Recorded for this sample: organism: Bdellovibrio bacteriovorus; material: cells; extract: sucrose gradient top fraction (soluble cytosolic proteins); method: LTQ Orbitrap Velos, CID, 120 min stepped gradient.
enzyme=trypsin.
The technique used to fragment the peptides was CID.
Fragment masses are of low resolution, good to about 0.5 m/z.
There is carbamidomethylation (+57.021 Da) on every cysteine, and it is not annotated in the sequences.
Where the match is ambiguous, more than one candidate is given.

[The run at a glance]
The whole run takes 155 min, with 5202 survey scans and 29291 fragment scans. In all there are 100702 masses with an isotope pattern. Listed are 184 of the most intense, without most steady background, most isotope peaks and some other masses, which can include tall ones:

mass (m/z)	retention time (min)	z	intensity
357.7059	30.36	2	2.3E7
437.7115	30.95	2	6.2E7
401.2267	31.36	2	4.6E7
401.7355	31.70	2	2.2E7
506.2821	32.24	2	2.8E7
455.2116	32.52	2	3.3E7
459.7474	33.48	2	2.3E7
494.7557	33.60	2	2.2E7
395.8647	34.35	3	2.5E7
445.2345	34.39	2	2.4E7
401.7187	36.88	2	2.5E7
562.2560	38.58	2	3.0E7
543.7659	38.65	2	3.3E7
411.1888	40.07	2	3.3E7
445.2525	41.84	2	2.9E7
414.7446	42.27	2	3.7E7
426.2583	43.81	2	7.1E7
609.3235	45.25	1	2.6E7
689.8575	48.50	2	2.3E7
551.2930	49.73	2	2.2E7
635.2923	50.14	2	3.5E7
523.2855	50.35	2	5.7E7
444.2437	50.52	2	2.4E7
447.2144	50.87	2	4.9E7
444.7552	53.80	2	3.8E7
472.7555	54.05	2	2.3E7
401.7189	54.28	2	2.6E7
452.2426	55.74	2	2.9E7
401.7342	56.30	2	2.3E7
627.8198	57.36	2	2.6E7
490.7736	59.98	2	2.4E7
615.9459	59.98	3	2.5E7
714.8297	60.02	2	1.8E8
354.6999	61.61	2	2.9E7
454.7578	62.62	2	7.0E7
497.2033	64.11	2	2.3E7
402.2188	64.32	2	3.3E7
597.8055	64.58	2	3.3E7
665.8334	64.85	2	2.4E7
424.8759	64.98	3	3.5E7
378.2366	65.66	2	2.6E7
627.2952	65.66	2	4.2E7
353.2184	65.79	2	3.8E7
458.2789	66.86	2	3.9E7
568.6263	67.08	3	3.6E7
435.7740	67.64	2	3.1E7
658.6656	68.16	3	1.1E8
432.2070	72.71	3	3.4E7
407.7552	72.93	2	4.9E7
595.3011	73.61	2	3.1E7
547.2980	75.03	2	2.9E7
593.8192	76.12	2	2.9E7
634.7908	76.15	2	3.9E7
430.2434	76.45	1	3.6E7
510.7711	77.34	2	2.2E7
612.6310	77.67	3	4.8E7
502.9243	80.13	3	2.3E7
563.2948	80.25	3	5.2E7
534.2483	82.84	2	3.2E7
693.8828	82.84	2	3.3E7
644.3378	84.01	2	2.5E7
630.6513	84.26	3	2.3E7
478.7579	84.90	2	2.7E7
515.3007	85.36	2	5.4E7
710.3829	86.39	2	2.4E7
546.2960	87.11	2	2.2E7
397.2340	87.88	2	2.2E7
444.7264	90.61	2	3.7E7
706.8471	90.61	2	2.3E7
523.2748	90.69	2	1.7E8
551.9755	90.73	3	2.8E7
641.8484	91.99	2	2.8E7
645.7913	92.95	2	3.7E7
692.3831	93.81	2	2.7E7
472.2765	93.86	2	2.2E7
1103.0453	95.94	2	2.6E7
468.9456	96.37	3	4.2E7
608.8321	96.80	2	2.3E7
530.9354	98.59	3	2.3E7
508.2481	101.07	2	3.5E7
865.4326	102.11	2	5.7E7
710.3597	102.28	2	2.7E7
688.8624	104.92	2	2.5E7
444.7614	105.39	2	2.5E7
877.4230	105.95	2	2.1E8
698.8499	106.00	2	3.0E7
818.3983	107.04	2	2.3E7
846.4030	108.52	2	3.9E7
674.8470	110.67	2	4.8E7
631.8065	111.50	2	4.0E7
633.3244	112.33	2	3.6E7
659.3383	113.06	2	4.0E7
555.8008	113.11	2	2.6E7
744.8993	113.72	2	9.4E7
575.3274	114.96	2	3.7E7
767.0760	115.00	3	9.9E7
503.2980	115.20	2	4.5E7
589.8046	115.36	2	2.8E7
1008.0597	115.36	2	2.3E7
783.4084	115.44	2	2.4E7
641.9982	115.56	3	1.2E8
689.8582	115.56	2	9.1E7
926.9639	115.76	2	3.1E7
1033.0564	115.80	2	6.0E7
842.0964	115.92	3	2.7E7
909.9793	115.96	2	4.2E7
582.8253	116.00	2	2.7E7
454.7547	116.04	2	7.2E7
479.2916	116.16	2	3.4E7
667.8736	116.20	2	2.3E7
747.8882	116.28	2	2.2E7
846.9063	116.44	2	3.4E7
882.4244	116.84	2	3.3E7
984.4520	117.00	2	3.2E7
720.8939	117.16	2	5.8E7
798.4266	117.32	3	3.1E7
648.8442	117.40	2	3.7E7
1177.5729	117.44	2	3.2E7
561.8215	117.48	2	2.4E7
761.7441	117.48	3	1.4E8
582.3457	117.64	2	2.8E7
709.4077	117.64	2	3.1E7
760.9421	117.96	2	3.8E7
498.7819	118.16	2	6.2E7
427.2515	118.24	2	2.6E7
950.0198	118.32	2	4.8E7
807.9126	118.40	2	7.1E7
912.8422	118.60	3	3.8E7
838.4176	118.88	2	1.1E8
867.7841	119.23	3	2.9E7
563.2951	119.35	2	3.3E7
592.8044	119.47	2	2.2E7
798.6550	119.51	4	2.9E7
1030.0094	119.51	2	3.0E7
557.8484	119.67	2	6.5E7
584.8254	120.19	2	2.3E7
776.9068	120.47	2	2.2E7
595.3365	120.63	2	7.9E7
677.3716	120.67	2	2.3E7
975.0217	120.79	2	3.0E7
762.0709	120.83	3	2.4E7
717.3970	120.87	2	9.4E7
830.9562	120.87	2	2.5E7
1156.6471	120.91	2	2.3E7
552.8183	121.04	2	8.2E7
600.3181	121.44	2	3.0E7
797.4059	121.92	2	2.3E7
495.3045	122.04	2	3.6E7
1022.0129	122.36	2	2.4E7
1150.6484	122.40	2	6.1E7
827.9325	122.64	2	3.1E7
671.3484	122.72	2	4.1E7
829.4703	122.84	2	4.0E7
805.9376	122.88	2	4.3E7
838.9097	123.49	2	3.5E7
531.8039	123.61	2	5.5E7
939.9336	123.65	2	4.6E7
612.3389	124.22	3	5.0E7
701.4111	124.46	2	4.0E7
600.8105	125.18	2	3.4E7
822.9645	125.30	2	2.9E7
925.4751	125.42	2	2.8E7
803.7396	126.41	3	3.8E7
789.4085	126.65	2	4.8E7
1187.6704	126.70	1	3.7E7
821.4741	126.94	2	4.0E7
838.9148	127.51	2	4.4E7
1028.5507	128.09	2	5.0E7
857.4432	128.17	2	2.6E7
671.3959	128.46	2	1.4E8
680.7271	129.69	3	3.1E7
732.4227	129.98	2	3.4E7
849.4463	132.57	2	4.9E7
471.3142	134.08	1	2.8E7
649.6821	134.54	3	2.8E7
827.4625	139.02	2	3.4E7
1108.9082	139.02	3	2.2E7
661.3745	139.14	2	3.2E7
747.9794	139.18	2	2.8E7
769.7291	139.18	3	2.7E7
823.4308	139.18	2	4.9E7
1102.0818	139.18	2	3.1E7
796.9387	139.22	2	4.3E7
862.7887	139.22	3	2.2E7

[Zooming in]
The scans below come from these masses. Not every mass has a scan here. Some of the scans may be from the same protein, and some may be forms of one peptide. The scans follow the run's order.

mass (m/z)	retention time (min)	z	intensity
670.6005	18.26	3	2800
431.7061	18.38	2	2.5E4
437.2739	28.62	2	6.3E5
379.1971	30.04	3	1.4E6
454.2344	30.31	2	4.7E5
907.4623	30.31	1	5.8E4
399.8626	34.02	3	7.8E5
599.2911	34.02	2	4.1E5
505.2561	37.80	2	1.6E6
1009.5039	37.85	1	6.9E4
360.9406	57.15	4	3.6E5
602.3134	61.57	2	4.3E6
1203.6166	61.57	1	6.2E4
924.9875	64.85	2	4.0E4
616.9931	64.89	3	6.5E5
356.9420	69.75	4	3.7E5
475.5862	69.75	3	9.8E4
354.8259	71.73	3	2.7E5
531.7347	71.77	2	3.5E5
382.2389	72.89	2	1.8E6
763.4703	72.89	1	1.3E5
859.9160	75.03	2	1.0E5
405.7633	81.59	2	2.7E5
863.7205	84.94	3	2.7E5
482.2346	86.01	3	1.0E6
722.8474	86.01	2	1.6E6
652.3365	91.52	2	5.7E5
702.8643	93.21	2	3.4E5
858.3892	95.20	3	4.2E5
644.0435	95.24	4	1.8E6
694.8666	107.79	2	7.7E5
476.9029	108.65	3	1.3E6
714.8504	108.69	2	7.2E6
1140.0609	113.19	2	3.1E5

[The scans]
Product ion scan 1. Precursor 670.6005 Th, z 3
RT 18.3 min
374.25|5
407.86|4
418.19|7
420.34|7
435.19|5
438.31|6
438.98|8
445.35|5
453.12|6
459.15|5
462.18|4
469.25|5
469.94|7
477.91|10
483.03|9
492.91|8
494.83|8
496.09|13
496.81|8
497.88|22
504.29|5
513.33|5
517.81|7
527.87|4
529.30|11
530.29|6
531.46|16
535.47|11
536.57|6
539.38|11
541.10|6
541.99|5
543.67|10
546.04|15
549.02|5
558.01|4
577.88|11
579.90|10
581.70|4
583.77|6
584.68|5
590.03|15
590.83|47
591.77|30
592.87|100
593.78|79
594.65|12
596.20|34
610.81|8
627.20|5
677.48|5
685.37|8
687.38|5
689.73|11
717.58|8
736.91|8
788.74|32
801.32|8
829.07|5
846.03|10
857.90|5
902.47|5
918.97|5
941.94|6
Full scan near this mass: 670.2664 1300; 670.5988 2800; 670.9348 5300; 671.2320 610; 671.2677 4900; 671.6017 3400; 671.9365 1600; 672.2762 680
Peak assignments: no ion series assigned
Peptide call: no peptide assigned

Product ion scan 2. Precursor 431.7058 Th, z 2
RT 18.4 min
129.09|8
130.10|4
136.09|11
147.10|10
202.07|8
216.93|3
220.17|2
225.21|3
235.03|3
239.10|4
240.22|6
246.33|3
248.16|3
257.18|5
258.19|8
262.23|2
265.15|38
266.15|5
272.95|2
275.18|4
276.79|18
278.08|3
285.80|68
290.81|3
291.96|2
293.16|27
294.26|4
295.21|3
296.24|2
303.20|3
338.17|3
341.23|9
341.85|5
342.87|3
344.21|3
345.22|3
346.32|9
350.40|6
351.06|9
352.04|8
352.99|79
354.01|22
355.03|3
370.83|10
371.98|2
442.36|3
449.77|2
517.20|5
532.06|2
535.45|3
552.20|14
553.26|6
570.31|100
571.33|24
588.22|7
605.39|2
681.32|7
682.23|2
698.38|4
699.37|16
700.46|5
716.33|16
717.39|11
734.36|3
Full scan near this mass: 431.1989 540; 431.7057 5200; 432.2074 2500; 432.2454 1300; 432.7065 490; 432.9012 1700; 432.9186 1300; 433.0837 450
Peak assignments: 147.10 y1 +K, 346.32 y3 +AQ, 570.31 y5 +HS, 285.80 y5²⁺, 699.37 y6 +E, 293.16 b2 +YE, 517.20 b4 +HS, 588.22 b5 +A, 716.33 b6 +Q, 129.09 y1-H2O, 257.18 y2-H2O, 258.19 y2-NH3, 276.79 y5-H2O²⁺, 681.32 y6-H2O, 341.23 y6-H2O²⁺, 698.38 b6-H2O, 265.15 a2, 571.33 y5+i, 682.23 y6-H2O+i, 700.46 y6+i
Peptide call: YEHSAQK (0.99)
Source protein: Asparaginase (Bd2485, Q6MKB9)

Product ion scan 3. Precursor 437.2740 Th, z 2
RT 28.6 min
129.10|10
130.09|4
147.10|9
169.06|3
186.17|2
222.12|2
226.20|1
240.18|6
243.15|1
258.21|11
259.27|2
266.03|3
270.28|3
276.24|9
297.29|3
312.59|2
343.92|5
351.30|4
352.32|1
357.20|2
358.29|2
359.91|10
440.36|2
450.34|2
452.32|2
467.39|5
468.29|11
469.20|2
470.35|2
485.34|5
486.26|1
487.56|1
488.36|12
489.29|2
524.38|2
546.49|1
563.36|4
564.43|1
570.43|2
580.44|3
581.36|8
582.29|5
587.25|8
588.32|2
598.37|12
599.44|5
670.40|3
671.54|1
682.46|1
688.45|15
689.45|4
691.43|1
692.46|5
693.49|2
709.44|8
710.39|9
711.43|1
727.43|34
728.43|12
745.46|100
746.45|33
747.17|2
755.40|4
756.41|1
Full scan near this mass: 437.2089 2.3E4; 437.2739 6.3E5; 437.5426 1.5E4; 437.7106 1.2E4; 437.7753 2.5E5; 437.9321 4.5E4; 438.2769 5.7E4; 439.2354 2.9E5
Peak assignments: 147.10 y1 +K, 276.24 y2 +E, 488.36 y4 +VI, 688.45 y6 +TV, 745.46 y7 +G, 186.17 b2 +KG, 485.34 b5 +TVV, 598.37 b6 +I, 727.43 b7 +E, 129.10 y1-H2O, 258.21 y2-H2O, 470.35 y4-H2O, 670.40 y6-H2O, 169.06 b2-NH3, 270.28 b3-NH3, 467.39 b5-H2O, 468.29 b5-NH3, 580.44 b6-H2O, 581.36 b6-NH3, 709.44 b7-H2O, 710.39 b7-NH3, 469.20 b5-NH3+i, 486.26 b5+i, 489.29 y4+i, 599.44 b6+i, 671.54 y6-H2O+i, 689.45 y6+i, 711.43 b7-NH3+i, 746.45 y7+i
Peptide call: KGTVVIEK (0.99)
Source protein: AtoB protein (atoB, Q6MQQ6)

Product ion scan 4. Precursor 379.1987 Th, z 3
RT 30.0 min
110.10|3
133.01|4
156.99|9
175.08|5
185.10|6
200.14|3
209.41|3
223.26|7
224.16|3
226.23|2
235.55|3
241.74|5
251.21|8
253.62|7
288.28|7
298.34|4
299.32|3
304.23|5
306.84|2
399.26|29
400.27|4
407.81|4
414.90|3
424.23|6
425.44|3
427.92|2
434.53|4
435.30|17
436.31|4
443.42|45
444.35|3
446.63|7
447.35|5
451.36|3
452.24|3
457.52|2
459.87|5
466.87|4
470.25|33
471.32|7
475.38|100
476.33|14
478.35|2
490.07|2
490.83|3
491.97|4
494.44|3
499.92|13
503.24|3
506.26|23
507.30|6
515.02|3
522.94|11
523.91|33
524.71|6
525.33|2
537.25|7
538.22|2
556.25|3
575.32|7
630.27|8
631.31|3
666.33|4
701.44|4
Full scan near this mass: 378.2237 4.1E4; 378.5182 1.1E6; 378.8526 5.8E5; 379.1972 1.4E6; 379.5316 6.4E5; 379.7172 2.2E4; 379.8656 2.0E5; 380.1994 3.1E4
Peak assignments: 175.08 y1 +R, 399.26 y3 +SH, 470.25 y4 +A, 630.27 y5 +C, 443.42 y8²⁺ +ALA, 499.92 y9²⁺ +I, 251.21 b2 +HI, 435.30 b4 +AL, 506.26 b5 +A, 666.33 b6 +C, 452.24 y4-H2O, 304.23 b3-H2O, 156.99 y2²⁺ or y1-H2O, 400.27 y3+i, 436.31 b4+i, 471.32 y4+i, 507.30 b5+i, 631.31 y5+i
Peptide call: HIALACASHR (0.99)
Source protein: Asparaginase (Bd2485, Q6MKB9)

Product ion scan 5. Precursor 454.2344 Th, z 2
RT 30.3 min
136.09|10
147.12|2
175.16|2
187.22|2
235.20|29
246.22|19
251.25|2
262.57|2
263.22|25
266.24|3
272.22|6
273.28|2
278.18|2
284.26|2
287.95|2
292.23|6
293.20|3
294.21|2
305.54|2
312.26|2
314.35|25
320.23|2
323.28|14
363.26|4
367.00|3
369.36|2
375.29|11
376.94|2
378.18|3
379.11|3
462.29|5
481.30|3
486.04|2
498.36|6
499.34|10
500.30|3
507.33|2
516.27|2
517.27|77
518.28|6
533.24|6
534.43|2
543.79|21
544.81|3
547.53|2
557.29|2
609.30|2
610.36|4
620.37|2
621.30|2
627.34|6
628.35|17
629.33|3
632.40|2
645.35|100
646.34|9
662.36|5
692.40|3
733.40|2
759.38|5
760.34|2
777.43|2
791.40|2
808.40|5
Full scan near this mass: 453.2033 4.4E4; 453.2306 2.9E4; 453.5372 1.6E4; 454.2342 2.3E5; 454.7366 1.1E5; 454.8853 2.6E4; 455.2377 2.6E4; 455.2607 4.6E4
Peak assignments: 175.16 y1 +R, 246.22 y2 +A, 375.29 y3 +E, 517.27 y5 +AA, 645.35 y6 +Q, 323.28 y6²⁺, 808.40 y7 +Y, 263.22 b2 +VY, 462.29 b4 +QA, 533.24 b5 +A, 662.36 b6 +E, 733.40 b7 +A, 499.34 y5-H2O, 627.34 y6-H2O, 628.35 y6-NH3, 314.35 y6-H2O²⁺, 516.27 b5-NH3, 235.20 a2, 363.26 a3, 136.09 imm(Y), 518.28 y5+i, 534.43 b5+i, 629.33 y6-NH3+i, 646.34 y6+i
Peptide call: VYQAAEAR (0.99)
Source protein: Putative lysophosphatidic acid acyltransferase (Bd1844, Q6MM04)

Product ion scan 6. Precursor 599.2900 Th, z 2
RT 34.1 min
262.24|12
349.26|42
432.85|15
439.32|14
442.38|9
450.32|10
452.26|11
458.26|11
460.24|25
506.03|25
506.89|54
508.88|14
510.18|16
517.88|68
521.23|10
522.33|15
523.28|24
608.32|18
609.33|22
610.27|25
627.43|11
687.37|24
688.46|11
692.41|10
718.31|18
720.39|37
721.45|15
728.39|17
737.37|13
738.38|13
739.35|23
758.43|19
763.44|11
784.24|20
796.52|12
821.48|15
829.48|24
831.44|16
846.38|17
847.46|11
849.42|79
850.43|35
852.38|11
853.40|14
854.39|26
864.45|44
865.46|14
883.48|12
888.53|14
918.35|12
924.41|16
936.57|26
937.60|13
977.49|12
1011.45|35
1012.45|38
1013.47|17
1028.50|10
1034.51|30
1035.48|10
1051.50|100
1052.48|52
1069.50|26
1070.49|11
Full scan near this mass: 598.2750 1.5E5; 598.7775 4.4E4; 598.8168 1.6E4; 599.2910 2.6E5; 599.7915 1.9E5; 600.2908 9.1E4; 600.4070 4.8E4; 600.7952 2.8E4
Peak assignments: 262.24 y2 +DK, 349.26 y3 +S, 763.44 y6 +REE, 864.45 y7 +T, 432.85 y7²⁺, 977.49 y8 +I, 1034.51 y9 +G, 517.88 y9²⁺, 720.39 b6, 849.42 b7 +E, 936.57 b8 +S, 1051.50 b9 +D, 460.24 y4-H2O, 846.38 y7-H2O, 831.44 b7-H2O, 692.41 a6, 821.48 a7, 721.45 b6+i, 847.46 y7-H2O+i, 850.43 b7+i, 865.46 y7+i, 937.60 b8+i, 1035.48 y9+i, 1052.48 b9+i
Peptide call: YGITREESDK (0.99)
Source protein: AtoB protein (atoB, Q6MQQ6)

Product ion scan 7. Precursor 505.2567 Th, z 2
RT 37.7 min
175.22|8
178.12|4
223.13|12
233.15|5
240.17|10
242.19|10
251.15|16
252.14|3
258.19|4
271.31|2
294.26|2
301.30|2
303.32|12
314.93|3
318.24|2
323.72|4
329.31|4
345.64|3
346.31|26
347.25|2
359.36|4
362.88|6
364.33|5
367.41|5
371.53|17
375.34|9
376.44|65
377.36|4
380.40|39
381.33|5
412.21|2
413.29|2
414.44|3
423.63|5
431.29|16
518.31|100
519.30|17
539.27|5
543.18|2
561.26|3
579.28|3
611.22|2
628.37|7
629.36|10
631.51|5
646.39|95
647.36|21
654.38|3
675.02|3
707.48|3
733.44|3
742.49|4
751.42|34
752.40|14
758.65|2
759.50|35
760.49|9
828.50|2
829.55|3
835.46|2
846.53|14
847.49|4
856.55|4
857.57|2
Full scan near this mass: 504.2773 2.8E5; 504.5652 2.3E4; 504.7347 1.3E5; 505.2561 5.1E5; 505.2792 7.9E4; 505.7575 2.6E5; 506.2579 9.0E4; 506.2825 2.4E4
Peak assignments: 175.22 y1 +R, 303.32 y2 +Q, 431.29 y3 +Q, 518.31 y4 +S, 646.39 y5 +Q, 323.72 y5²⁺, 759.50 y6 +I, 380.40 y6²⁺, 846.53 y7 +S, 251.15 b2 +YS, 364.33 b3 +I, 579.28 b5 +QS, 707.48 b6 +Q, 835.46 b7 +Q, 413.29 y3-H2O, 628.37 y5-H2O, 629.36 y5-NH3, 742.49 y6-NH3, 828.50 y7-H2O, 829.55 y7-NH3, 233.15 b2-H2O, 346.31 b3-H2O, 561.26 b5-H2O, 223.13 a2, 519.30 y4+i, 647.36 y5+i, 760.49 y6+i, 847.49 y7+i
Peptide call: YSIQSQQR (0.99)
Source protein: AtoB protein (atoB, Q6MQQ6)

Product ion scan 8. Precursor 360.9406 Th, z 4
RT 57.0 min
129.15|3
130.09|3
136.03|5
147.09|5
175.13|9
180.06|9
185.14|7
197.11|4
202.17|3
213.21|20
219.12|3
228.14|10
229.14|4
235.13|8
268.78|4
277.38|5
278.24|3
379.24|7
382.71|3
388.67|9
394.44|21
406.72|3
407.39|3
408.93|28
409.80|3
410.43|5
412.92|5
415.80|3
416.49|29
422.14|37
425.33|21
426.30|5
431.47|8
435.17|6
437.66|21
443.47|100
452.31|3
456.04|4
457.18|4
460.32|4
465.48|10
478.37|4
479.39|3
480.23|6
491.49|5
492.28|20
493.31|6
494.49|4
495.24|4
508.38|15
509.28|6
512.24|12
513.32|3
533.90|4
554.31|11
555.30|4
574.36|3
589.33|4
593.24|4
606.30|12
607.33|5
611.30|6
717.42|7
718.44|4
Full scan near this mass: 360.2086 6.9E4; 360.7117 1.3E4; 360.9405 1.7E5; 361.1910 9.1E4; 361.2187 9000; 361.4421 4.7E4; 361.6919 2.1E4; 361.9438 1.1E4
Peak assignments: 175.13 y1 +R, 425.33 y3 +LH, 213.21 y3²⁺, 554.31 y4 +E, 717.42 y5 +Y, 408.93 y6²⁺ +V, 465.48 y7²⁺ +L, 533.90 y8²⁺ +H, 394.44 y9³⁺ +N, 443.47 y10³⁺ +M[+15.9949], 512.24 b4, 495.24 b4-NH3, 136.03 imm(Y), 426.30 y3+i, 513.32 b4+i, 555.30 y4+i, 718.44 y5+i
Peptide call: IM[+15.9949]NHLVYELHR (0.99)
Source protein: AtoB protein (atoB, Q6MQQ6)

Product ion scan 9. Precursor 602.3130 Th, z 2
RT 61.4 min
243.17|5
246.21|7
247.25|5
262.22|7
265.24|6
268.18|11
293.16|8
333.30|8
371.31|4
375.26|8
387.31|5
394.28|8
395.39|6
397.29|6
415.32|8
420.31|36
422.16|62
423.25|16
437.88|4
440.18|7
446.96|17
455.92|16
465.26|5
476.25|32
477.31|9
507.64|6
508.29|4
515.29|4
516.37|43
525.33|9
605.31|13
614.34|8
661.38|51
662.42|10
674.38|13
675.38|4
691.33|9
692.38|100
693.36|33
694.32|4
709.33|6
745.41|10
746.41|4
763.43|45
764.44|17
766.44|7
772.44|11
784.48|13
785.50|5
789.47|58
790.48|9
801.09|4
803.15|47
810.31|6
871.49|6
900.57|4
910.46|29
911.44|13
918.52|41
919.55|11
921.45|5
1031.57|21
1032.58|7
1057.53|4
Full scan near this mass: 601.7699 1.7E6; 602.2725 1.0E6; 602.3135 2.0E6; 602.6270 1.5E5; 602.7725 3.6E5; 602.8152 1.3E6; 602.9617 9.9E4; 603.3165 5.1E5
Peak assignments: 262.22 y2 +DK, 333.30 y3 +A, 420.31 y4 +S, 661.38 y7 +AGL, 789.47 y8 +Q, 918.52 y9 +E, 1031.57 y10 +L, 516.37 y10²⁺, 415.32 b4, 614.34 b6 +QA, 784.48 b8 +GL, 871.49 b9 +S, 1057.53 b11 +AD, 772.44 y8-NH3, 900.57 y9-H2O, 268.18 b3-H2O, 397.29 b4-H2O, 525.33 b5-H2O, 766.44 b8-H2O, 387.31 a4, 662.42 y7+i, 785.50 b8+i, 790.48 y8+i, 919.55 y9+i, 1032.58 y10+i
Peptide call: ATLEQAGLSADK (0.99)
Source protein: AtoB protein (atoB, Q6MQQ6)

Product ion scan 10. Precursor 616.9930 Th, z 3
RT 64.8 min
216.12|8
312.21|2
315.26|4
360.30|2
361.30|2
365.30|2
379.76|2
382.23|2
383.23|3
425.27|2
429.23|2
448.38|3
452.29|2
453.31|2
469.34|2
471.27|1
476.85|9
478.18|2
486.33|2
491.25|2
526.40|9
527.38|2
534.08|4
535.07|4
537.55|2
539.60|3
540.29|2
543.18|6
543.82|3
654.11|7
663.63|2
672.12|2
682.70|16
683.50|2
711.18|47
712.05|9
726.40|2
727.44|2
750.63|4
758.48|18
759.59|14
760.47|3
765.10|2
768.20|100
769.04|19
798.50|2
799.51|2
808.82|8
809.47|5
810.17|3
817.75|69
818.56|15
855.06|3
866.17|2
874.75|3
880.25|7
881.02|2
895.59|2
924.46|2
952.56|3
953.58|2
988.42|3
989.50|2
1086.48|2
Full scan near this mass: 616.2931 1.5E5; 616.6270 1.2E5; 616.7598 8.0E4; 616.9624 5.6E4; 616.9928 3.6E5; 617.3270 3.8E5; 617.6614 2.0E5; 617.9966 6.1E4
Peak assignments: 491.25 y5, 758.48 y8 +PLG, 448.38 y9²⁺ +H, 952.56 y10 +G, 476.85 y10²⁺, 526.40 y11²⁺ +V, 654.11 y14²⁺ +AIA, 682.70 y15²⁺ +G, 711.18 y16²⁺ +G, 768.20 y17²⁺ +N, 817.75 y18²⁺ +V, 874.75 y19²⁺ +N, 216.12 b2 +TN, 543.18 b6, 953.58 y10+i
Peptide call: TNVNGGAIAVGHPLGASGTR (0.99)
Source protein: AtoB protein (atoB, Q6MQQ6)

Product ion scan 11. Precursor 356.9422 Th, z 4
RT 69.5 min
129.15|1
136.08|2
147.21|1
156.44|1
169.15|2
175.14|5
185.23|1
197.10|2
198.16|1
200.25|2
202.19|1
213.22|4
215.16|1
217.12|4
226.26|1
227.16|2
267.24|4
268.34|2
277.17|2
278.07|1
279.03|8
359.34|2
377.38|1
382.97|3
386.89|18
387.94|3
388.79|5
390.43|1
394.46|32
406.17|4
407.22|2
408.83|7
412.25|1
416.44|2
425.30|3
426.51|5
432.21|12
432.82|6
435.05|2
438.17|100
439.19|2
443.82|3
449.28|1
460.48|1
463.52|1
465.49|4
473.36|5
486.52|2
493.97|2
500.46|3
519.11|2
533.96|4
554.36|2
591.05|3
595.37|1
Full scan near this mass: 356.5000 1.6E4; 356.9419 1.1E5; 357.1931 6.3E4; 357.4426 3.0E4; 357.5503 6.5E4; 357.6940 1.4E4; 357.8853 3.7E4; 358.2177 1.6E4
Against scan 8, the neutral mass is about 15.99 Da lighter. The peaks in common include scan 8's y1, y3, y4, y6²⁺, y7²⁺, y8²⁺ and y9³⁺. Shifted by that mass, divided by the ion's charge: scan 8's y10³⁺ to 438.17.
Peak assignments: 175.14 y1 +R, 425.30 y3 +LH, 554.36 y4 +E, 408.83 y6²⁺ +VY, 465.49 y7²⁺ +L, 533.96 y8²⁺ +H, 591.05 y9²⁺ +N, 394.46 y9³⁺, 438.17 y10³⁺ +M, 432.21 y10-H2O³⁺, 217.12 a2, 136.08 imm(Y)
Peptide call: IMNHLVYELHR (0.99)
Source protein: AtoB protein (atoB, Q6MQQ6)

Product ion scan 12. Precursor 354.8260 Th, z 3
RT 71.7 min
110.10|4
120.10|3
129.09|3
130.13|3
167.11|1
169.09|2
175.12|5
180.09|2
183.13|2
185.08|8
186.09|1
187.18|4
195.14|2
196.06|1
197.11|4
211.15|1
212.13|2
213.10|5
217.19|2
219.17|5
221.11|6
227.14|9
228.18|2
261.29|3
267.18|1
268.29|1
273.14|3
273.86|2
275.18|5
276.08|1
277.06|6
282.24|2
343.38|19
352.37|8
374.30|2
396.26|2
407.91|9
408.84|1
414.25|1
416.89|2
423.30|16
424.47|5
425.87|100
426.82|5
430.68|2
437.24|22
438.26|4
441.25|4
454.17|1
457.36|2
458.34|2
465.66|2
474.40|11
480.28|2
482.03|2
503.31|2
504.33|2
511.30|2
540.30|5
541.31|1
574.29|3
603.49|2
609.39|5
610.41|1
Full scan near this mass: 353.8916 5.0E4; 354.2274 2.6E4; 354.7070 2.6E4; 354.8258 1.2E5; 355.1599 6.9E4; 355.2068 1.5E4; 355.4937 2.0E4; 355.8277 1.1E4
Peak assignments: 175.12 y1 +R, 437.24 y3 +FD, 574.29 y4 +H, 352.37 y5²⁺ +E, 425.87 y6²⁺ +F, 474.40 y7²⁺ +P, 213.10 b2 +DP, 273.14 y2-NH3, 343.38 y5-H2O²⁺, 185.08 a2, 110.10 imm(H), 120.10 imm(F), 438.26 y3+i
Peptide call: DPFEHFDR (0.99)
Source protein: Pyridoxine/pyridoxamine 5'-phosphate oxidase (pdxH, Q6MK45)

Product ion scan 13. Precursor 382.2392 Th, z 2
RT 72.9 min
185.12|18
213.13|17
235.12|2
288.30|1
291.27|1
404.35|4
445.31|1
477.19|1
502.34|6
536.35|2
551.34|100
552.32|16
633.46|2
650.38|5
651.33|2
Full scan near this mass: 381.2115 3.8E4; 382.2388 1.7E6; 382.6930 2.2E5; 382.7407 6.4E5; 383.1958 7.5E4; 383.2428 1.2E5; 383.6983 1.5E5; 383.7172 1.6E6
Peak assignments: 291.27 y3 +SGK, 404.35 y4 +I, 551.34 y5 +F, 650.38 y6 +V, 213.13 b2 +IV, 633.46 y6-NH3, 185.12 a2, 552.32 y5+i, 651.33 y6+i
Peptide call: IVFISGK (0.99)
Source protein: AtoB protein (atoB, Q6MQQ6)

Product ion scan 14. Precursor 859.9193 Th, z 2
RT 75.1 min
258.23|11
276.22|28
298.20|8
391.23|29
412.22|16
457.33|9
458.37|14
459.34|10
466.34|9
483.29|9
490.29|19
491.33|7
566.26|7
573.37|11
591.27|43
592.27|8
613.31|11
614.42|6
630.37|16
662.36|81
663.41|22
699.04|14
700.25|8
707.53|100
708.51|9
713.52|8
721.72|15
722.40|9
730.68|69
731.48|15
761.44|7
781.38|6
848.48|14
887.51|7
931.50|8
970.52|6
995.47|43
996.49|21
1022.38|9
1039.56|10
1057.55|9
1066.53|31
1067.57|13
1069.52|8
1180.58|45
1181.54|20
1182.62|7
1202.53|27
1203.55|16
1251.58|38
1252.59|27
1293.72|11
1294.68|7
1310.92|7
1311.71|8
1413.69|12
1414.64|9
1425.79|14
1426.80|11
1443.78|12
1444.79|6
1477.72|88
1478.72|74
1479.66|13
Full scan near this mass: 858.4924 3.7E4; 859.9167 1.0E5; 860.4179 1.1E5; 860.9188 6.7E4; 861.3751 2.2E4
Peak assignments: 276.22 y2 +EK, 391.23 y3 +D, 490.29 y4 +V, 591.27 y5 +T, 662.36 y6 +A, 761.44 y7 +V, 848.48 y8 +S, 995.47 y9 +M[+15.9949], 1066.53 y10 +A, 1180.58 y11 +N, 1251.58 y12 +A, 1477.72 y14 +PE, 1057.55 b10, 1443.78 b14, 258.23 y2-H2O, 573.37 y5-H2O, 1039.56 b10-H2O, 1311.71 b13-NH3, 1425.79 b14-H2O, 491.33 y4+i, 592.27 y5+i, 663.41 y6+i, 996.49 y9+i, 1067.57 y10+i, 1181.54 y11+i, 1252.59 y12+i, 1426.80 b14-H2O+i, 1444.79 b14+i, 1478.72 y14+i
Peptide call: QIPEANAM[+15.9949]SVATVDEK (0.99)
Source protein: Pyridoxine/pyridoxamine 5'-phosphate oxidase (pdxH, Q6MK45)

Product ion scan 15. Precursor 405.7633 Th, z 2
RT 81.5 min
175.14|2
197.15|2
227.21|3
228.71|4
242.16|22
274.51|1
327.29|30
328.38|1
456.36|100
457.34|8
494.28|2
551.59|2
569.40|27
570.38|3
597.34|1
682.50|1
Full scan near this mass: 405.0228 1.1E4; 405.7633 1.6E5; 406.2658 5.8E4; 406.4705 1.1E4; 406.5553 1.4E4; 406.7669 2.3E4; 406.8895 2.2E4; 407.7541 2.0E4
Peak assignments: 175.14 y1 +R, 456.36 y4 +PIA, 228.71 y4²⁺, 569.40 y5 +L, 242.16 b3 +AGI, 327.29 a4, 457.34 y4+i, 570.38 y5+i
Peptide call: AGILPIAR (0.99)
Source protein: Putative lysophosphatidic acid acyltransferase (Bd1844, Q6MM04)

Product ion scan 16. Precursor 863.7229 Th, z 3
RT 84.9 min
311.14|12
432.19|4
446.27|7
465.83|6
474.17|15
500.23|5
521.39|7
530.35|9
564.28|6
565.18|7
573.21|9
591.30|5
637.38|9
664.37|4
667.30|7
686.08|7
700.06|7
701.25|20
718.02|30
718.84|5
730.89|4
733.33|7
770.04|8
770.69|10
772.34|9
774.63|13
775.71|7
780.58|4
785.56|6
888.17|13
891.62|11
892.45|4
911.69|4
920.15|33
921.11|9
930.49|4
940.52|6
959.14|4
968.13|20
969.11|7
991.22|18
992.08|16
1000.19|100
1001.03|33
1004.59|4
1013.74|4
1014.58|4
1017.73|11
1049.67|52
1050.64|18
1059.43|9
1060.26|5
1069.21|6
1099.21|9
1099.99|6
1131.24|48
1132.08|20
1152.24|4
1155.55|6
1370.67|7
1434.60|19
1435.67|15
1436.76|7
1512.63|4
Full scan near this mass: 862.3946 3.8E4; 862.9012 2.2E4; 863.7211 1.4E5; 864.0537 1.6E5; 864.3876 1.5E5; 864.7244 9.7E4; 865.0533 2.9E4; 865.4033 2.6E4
Peak assignments: 564.28 y4, 701.25 y5 +H, 772.34 y6 +A, 930.49 y8 +AS, 465.83 y8²⁺, 1059.43 y9 +E, 530.35 y9²⁺, 1434.60 y12 +PYD, 718.02 y12²⁺, 774.63 y13²⁺ +L, 891.62 y15²⁺ +PH, 920.15 y16²⁺ +G, 1000.19 y17²⁺ +C, 1049.67 y18²⁺ +V, 1131.24 y19²⁺ +Y, 591.30 b5, 1155.55 b10, 1013.74 b18²⁺, 311.14 b3-H2O, 474.17 b4-H2O, 573.21 b5-H2O, 733.33 b6-H2O, 888.17 b8-NH3, 1512.63 b13-H2O, 991.22 y17-H2O²⁺ or y17-NH3²⁺, 1060.26 y9+i, 1435.67 y12+i
Peptide call: EAQYVCGPHLPYDEASAHEM[+15.9949]IR (0.99)
Source protein: Asparaginase (Bd2485, Q6MKB9)

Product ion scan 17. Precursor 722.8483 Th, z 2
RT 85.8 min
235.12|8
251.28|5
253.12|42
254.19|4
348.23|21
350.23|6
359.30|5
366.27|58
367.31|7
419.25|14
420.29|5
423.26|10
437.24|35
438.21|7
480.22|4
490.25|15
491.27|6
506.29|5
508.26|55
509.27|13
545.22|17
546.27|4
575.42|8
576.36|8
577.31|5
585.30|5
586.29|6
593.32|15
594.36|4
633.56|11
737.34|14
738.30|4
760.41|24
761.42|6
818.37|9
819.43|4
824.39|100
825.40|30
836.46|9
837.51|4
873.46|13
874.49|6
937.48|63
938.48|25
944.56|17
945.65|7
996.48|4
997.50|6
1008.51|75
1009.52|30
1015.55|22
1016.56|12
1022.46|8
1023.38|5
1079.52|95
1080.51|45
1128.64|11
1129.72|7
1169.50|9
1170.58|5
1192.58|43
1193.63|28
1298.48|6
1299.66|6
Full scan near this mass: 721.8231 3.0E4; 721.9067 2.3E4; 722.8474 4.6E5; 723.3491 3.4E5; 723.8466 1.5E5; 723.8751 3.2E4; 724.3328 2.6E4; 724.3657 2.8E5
Peak assignments: 423.26 y3 +M[+15.9949]EK, 737.34 y5 +QW, 824.39 y6 +S, 937.48 y7 +L, 1008.51 y8 +A, 1079.52 y9 +A, 1192.58 y10 +L, 253.12 b2 +DH, 366.27 b3 +L, 437.24 b4 +A, 508.26 b5 +A, 836.46 b8 +LSQ, 1022.46 b9 +W, 1169.50 b10 +M[+15.9949], 585.30 b10²⁺, 1298.48 b11 +E, 235.12 b2-H2O, 348.23 b3-H2O, 419.25 b4-H2O, 490.25 b5-H2O, 818.37 b8-H2O, 480.22 a5, 593.32 a6, 367.31 b3+i, 420.29 b4-H2O+i, 438.21 b4+i, 509.27 b5+i, 738.30 y5+i, 825.40 y6+i, 837.51 b8+i, 938.48 y7+i, 1009.52 y8+i, 1023.38 b9+i, 1080.51 y9+i, 1170.58 b10+i, 1193.63 y10+i, 1299.66 b11+i
Peptide call: DHLAALSQWM[+15.9949]EK (0.99)
Source protein: Asparaginase (Bd2485, Q6MKB9)

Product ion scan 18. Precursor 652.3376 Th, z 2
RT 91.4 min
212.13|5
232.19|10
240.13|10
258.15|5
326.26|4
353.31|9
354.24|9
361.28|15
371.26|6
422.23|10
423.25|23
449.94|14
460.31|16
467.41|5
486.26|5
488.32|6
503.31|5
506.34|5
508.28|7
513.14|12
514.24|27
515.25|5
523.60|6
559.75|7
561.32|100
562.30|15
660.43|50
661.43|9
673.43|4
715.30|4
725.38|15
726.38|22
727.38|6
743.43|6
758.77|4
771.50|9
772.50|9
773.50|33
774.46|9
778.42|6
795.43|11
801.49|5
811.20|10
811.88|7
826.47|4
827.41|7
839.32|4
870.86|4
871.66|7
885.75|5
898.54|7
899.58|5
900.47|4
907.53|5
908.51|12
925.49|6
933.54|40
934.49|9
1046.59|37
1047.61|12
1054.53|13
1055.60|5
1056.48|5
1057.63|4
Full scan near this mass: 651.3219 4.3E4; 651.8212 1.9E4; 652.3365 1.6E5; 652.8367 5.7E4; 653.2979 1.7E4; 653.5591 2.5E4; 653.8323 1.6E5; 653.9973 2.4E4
Peak assignments: 232.19 y2 +GR, 361.28 y3 +E, 460.31 y4 +V, 561.32 y5 +T, 660.43 y6 +V, 773.50 y7 +L, 933.54 y8 +C, 467.41 y8²⁺, 1046.59 y9 +I, 258.15 b2 +QE, 371.26 b3 +I, 743.43 b6 +CLV, 240.13 b2-H2O, 353.31 b3-H2O, 354.24 b3-NH3, 513.14 b4-H2O, 514.24 b4-NH3, 725.38 b6-H2O, 726.38 b6-NH3, 826.47 b7-H2O, 827.41 b7-NH3, 925.49 b8-H2O, 1054.53 b9-H2O, 503.31 a4, 515.25 b4-NH3+i, 562.30 y5+i, 661.43 y6+i, 727.38 b6-NH3+i, 774.46 y7+i, 934.49 y8+i, 1047.61 y9+i
Peptide call: QEICLVTVEGR (0.99)
Source protein: AtoB protein (atoB, Q6MQQ6)

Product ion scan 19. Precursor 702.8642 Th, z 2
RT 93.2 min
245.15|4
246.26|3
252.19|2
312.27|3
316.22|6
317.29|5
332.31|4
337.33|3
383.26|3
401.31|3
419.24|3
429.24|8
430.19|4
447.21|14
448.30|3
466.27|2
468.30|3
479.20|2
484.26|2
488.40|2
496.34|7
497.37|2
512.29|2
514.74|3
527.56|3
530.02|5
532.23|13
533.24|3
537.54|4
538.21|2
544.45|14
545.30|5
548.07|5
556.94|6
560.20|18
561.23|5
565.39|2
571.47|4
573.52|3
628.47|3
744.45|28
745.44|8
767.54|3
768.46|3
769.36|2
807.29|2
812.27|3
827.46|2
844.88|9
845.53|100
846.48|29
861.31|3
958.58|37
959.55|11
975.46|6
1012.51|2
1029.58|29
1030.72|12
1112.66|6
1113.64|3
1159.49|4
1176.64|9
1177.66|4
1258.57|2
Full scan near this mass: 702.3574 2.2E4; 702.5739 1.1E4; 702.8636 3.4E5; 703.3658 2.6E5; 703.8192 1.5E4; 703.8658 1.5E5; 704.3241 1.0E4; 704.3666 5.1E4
Peak assignments: 246.26 y2 +VK, 317.29 y3 +A, 544.45 y5 +NL, 337.33 y6²⁺ +E, 744.45 y7 +A, 845.53 y8 +T, 958.58 y9 +I, 1029.58 y10 +A, 245.15 b2 +M[+15.9949]P, 447.21 b4 +MA, 560.20 b5 +I, 861.31 b8 +TAE, 975.46 b9 +N, 1159.49 b11 +LA, 1258.57 b12 +V, 827.46 y8-H2O, 1012.51 y10-NH3, 429.24 b4-H2O, 419.24 a4, 532.23 a5, 448.30 b4+i, 545.30 y5+i, 561.23 b5+i, 745.44 y7+i, 846.48 y8+i, 959.55 y9+i, 1030.72 y10+i
Peptide call: M[+15.9949]PMAITAENLAVK (0.65); else MPM[+15.9949]AITAENLAVK (0.35)
These differ only in where the modification sits.
Source protein: AtoB protein (atoB, Q6MQQ6)

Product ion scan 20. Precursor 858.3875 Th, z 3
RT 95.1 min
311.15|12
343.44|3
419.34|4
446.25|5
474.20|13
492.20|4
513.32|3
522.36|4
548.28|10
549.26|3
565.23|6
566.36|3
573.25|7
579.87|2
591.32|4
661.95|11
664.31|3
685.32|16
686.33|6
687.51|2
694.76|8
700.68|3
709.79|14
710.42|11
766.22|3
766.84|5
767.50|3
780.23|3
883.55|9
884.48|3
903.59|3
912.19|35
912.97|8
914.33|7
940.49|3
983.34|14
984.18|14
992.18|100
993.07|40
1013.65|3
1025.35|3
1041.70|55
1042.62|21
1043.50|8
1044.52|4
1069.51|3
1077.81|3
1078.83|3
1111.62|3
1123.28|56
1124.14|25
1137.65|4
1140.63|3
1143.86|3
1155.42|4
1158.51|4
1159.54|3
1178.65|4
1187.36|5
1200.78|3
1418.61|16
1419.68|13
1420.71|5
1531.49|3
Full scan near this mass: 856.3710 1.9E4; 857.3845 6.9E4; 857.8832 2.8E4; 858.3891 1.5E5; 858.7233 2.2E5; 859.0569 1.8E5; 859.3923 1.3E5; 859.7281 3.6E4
Compared with scan 16, the neutral mass is about 16.01 Da lighter. Recurring here: scan 16's b5, b10 and b18²⁺. Moved by the same mass, divided by the ion's charge: scan 16's y4 to 548.28, y5 to 685.32, y8 to 914.33, y12 to 1418.61, y12²⁺ to 709.79.
Peak assignments: 419.34 y3 +MIR, 548.28 y4 +E, 685.32 y5 +H, 914.33 y8 +ASA, 1158.51 y10 +DE, 579.87 y10²⁺, 1418.61 y12 +PY, 709.79 y12²⁺, 883.55 y15²⁺ +PHL, 912.19 y16²⁺ +G, 992.18 y17²⁺ +C, 1041.70 y18²⁺ +V, 1123.28 y19²⁺ +Y, 492.20 b4, 591.32 b5 +V, 1155.42 b10, 1013.65 b18²⁺, 311.15 b3-H2O, 474.20 b4-H2O, 573.25 b5-H2O, 983.34 y17-NH3²⁺ or y17-H2O²⁺, 549.26 y4+i, 686.33 y5+i, 1159.54 y10+i, 1419.68 y12+i
Peptide call: EAQYVCGPHLPYDEASAHEMIR (0.99)
Source protein: Asparaginase (Bd2485, Q6MKB9)

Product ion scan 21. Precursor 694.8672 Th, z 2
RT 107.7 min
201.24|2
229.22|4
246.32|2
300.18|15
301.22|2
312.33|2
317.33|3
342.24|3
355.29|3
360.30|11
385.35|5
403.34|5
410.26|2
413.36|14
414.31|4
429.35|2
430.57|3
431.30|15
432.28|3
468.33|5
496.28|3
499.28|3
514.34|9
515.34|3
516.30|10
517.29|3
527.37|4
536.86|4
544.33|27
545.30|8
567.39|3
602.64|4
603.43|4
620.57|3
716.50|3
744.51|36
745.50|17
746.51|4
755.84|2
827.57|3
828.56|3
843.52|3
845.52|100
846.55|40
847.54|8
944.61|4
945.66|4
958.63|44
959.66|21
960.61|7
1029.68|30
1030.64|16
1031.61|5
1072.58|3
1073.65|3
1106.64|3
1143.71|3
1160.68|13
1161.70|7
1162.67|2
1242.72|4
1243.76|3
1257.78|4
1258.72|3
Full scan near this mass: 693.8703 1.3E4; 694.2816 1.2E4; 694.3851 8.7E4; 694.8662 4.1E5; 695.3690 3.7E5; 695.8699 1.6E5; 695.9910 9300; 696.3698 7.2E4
Peak assignments: 246.32 y2 +VK, 317.33 y3 +A, 744.51 y7, 845.52 y8 +T, 958.63 y9 +I, 1029.68 y10 +A, 1160.68 y11 +M, 1257.78 y12 +P, 360.30 b3 +MPM, 431.30 b4 +A, 716.50 b7 +ITA, 1072.58 b10 +ENL, 1242.72 b12 +AV, 300.18 y3-NH3, 828.56 y8-NH3, 342.24 b3-H2O, 201.24 a2, 403.34 a4, 516.30 a5, 413.36 y4-NH3 or b4-H2O, 544.33 b5 or y5, 432.28 b4+i, 745.50 y7+i, 846.55 y8+i, 959.66 y9+i, 1030.64 y10+i, 1161.70 y11+i, 1243.76 b12+i, 1258.72 y12+i
Peptide call: MPMAITAENLAVK (0.99)
Source protein: AtoB protein (atoB, Q6MQQ6)

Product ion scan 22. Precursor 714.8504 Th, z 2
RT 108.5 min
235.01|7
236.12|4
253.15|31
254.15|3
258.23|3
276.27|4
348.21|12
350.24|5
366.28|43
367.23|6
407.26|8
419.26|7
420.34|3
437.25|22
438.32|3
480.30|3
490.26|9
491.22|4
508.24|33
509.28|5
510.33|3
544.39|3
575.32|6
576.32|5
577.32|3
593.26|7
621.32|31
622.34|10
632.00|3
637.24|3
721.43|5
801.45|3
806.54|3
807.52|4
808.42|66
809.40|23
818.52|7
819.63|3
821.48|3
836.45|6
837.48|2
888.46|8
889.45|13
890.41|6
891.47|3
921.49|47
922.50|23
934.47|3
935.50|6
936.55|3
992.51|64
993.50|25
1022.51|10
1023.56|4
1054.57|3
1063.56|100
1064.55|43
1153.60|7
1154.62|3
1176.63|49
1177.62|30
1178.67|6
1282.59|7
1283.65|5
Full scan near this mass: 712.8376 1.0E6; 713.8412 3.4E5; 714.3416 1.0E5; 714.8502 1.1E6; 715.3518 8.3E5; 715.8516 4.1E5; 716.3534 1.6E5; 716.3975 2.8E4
Compared with scan 17, the neutral mass is about 16.00 Da lighter. The peaks in common include that scan's b2, b3, b4, b5, b8 and b9. Shifted by that mass: scan 17's b10 to 1153.60, b11 to 1282.59, y3 to 407.26, y5 to 721.43, y6 to 808.42.
Peak assignments: 276.27 y2 +EK, 407.26 y3 +M, 593.26 y4 +W, 721.43 y5 +Q, 808.42 y6 +S, 921.49 y7 +L, 992.51 y8 +A, 1063.56 y9 +A, 1176.63 y10 +L, 253.15 b2 +DH, 366.28 b3 +L, 437.25 b4 +A, 508.24 b5 +A, 621.32 b6 +L, 836.45 b8 +SQ, 1022.51 b9 +W, 1153.60 b10 +M, 1282.59 b11 +E, 258.23 y2-H2O, 575.32 y4-H2O, 348.21 b3-H2O, 419.26 b4-H2O, 490.26 b5-H2O, 818.52 b8-H2O, 480.30 a5, 367.23 b3+i, 438.32 b4+i, 509.28 b5+i, 622.34 b6+i, 809.40 y6+i, 819.63 b8-H2O+i, 837.48 b8+i, 922.50 y7+i, 993.50 y8+i, 1023.56 b9+i, 1064.55 y9+i, 1154.62 b10+i, 1177.62 y10+i, 1283.65 b11+i
Peptide call: DHLAALSQWMEK (0.99)
Source protein: Asparaginase (Bd2485, Q6MKB9)

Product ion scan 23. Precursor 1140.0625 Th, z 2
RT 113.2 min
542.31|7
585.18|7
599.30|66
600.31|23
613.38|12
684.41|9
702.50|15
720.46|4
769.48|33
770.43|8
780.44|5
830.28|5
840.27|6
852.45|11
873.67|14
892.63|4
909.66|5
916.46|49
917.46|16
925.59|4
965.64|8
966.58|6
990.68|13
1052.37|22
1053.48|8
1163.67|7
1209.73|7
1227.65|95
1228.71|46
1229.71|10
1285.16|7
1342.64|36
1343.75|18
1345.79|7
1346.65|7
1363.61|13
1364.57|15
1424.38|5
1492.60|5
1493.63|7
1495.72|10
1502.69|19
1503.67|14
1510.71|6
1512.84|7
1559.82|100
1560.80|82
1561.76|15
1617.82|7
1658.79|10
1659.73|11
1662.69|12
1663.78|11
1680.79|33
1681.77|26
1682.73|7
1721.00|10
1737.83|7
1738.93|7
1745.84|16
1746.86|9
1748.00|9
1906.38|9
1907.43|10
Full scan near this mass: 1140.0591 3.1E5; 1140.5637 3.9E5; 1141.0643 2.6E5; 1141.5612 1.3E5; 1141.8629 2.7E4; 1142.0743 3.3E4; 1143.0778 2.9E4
Peak assignments: 542.31 y6, 599.30 y7 +G, 769.48 y9 +GI, 916.46 y10 +M[+15.9949], 1227.65 y13 +PTI, 1342.64 y14 +D, 1502.69 y15 +C, 1559.82 y16 +G, 780.44 y16²⁺, 1658.79 y17 +V, 1745.84 y18 +S, 873.67 y18²⁺, 990.68 y20²⁺ +YA, 720.46 b7, 1052.37 b10 +GCD, 1363.61 b13 +PTI, 1510.71 b14 +M[+15.9949], 1680.79 b16 +GI, 1737.83 b17 +G, 1209.73 y13-H2O, 702.50 b7-H2O, 1346.65 b13-NH3, 1492.60 b14-H2O, 1493.63 b14-NH3, 1662.69 b16-H2O, 600.31 y7+i, 770.43 y9+i, 917.46 y10+i, 1053.48 b10+i, 1228.71 y13+i, 1343.75 y14+i, 1503.67 y15+i, 1560.80 y16+i, 1659.73 y17+i, 1663.78 b16-H2O+i, 1681.77 b16+i, 1738.93 b17+i, 1746.86 y18+i
Peptide call: IVSYASVGCDPTIM[+15.9949]GIGPAGAAR (0.99)
Source protein: AtoB protein (atoB, Q6MQQ6)

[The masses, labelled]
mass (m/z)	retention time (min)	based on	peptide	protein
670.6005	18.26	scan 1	unknown	-
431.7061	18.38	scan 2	YEHSAQK	Asparaginase (Q6MKB9)
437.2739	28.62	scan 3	KGTVVIEK	atoB
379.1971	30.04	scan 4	HIALACASHR	Asparaginase (Q6MKB9)
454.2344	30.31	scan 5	VYQAAEAR	Putative lysophosphatidic acid acyltransferase (Q6MM04)
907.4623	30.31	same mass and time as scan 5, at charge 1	VYQAAEAR	Putative lysophosphatidic acid acyltransferase (Q6MM04)
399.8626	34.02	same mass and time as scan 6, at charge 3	YGITREESDK	atoB
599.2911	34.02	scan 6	YGITREESDK	atoB
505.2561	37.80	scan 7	YSIQSQQR	atoB
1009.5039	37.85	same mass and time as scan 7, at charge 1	YSIQSQQR	atoB
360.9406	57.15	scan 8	IM[+15.9949]NHLVYELHR	atoB
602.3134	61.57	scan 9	ATLEQAGLSADK	atoB
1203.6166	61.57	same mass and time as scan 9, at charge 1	ATLEQAGLSADK	atoB
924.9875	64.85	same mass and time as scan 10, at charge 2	TNVNGGAIAVGHPLGASGTR	atoB
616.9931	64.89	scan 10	TNVNGGAIAVGHPLGASGTR	atoB
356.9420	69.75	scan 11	IMNHLVYELHR	atoB
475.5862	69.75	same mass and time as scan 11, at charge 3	IMNHLVYELHR	atoB
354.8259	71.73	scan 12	DPFEHFDR	pdxH
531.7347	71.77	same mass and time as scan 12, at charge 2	DPFEHFDR	pdxH
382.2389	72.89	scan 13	IVFISGK	atoB
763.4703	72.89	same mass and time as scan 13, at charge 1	IVFISGK	atoB
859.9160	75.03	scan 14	QIPEANAM[+15.9949]SVATVDEK	pdxH
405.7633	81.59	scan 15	AGILPIAR	Putative lysophosphatidic acid acyltransferase (Q6MM04)
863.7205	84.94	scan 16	EAQYVCGPHLPYDEASAHEM[+15.9949]IR	Asparaginase (Q6MKB9)
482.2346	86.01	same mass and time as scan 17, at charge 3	DHLAALSQWM[+15.9949]EK	Asparaginase (Q6MKB9)
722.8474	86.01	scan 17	DHLAALSQWM[+15.9949]EK	Asparaginase (Q6MKB9)
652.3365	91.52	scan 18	QEICLVTVEGR	atoB
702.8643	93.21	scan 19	M[+15.9949]PMAITAENLAVK (site uncertain)	atoB
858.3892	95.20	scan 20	EAQYVCGPHLPYDEASAHEMIR	Asparaginase (Q6MKB9)
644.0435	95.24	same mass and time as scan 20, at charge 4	EAQYVCGPHLPYDEASAHEMIR	Asparaginase (Q6MKB9)
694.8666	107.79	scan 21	MPMAITAENLAVK	atoB
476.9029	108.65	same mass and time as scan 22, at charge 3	DHLAALSQWMEK	Asparaginase (Q6MKB9)
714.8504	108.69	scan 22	DHLAALSQWMEK	Asparaginase (Q6MKB9)
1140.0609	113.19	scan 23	IVSYASVGCDPTIM[+15.9949]GIGPAGAAR	atoB

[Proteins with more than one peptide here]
- Scans 2, 4, 16, 17, 20 and 22: 4 peptides of Asparaginase (Bd2485, Q6MKB9). These scans cover residues 102-111, 115-126, 131-152 and 188-194 of its 362 residues.
- Scans 3, 6, 7, 8, 9, 10, 11, 13, 18, 19, 21 and 23: 10 peptides of AtoB protein (atoB, Q6MQQ6). These scans cover residues 4-10, 36-47, 156-186, 198-216, 276-298 and 338-368 of its 393 residues.
- Scans 5 and 15: 2 peptides of Putative lysophosphatidic acid acyltransferase (Bd1844, Q6MM04). These scans cover residues 117-124 and 133-140 of its 245 residues.
- Scans 12 and 14: 2 peptides of Pyridoxine/pyridoxamine 5'-phosphate oxidase (pdxH, Q6MK45). These scans cover residues 7-14 and 23-38 of its 196 residues.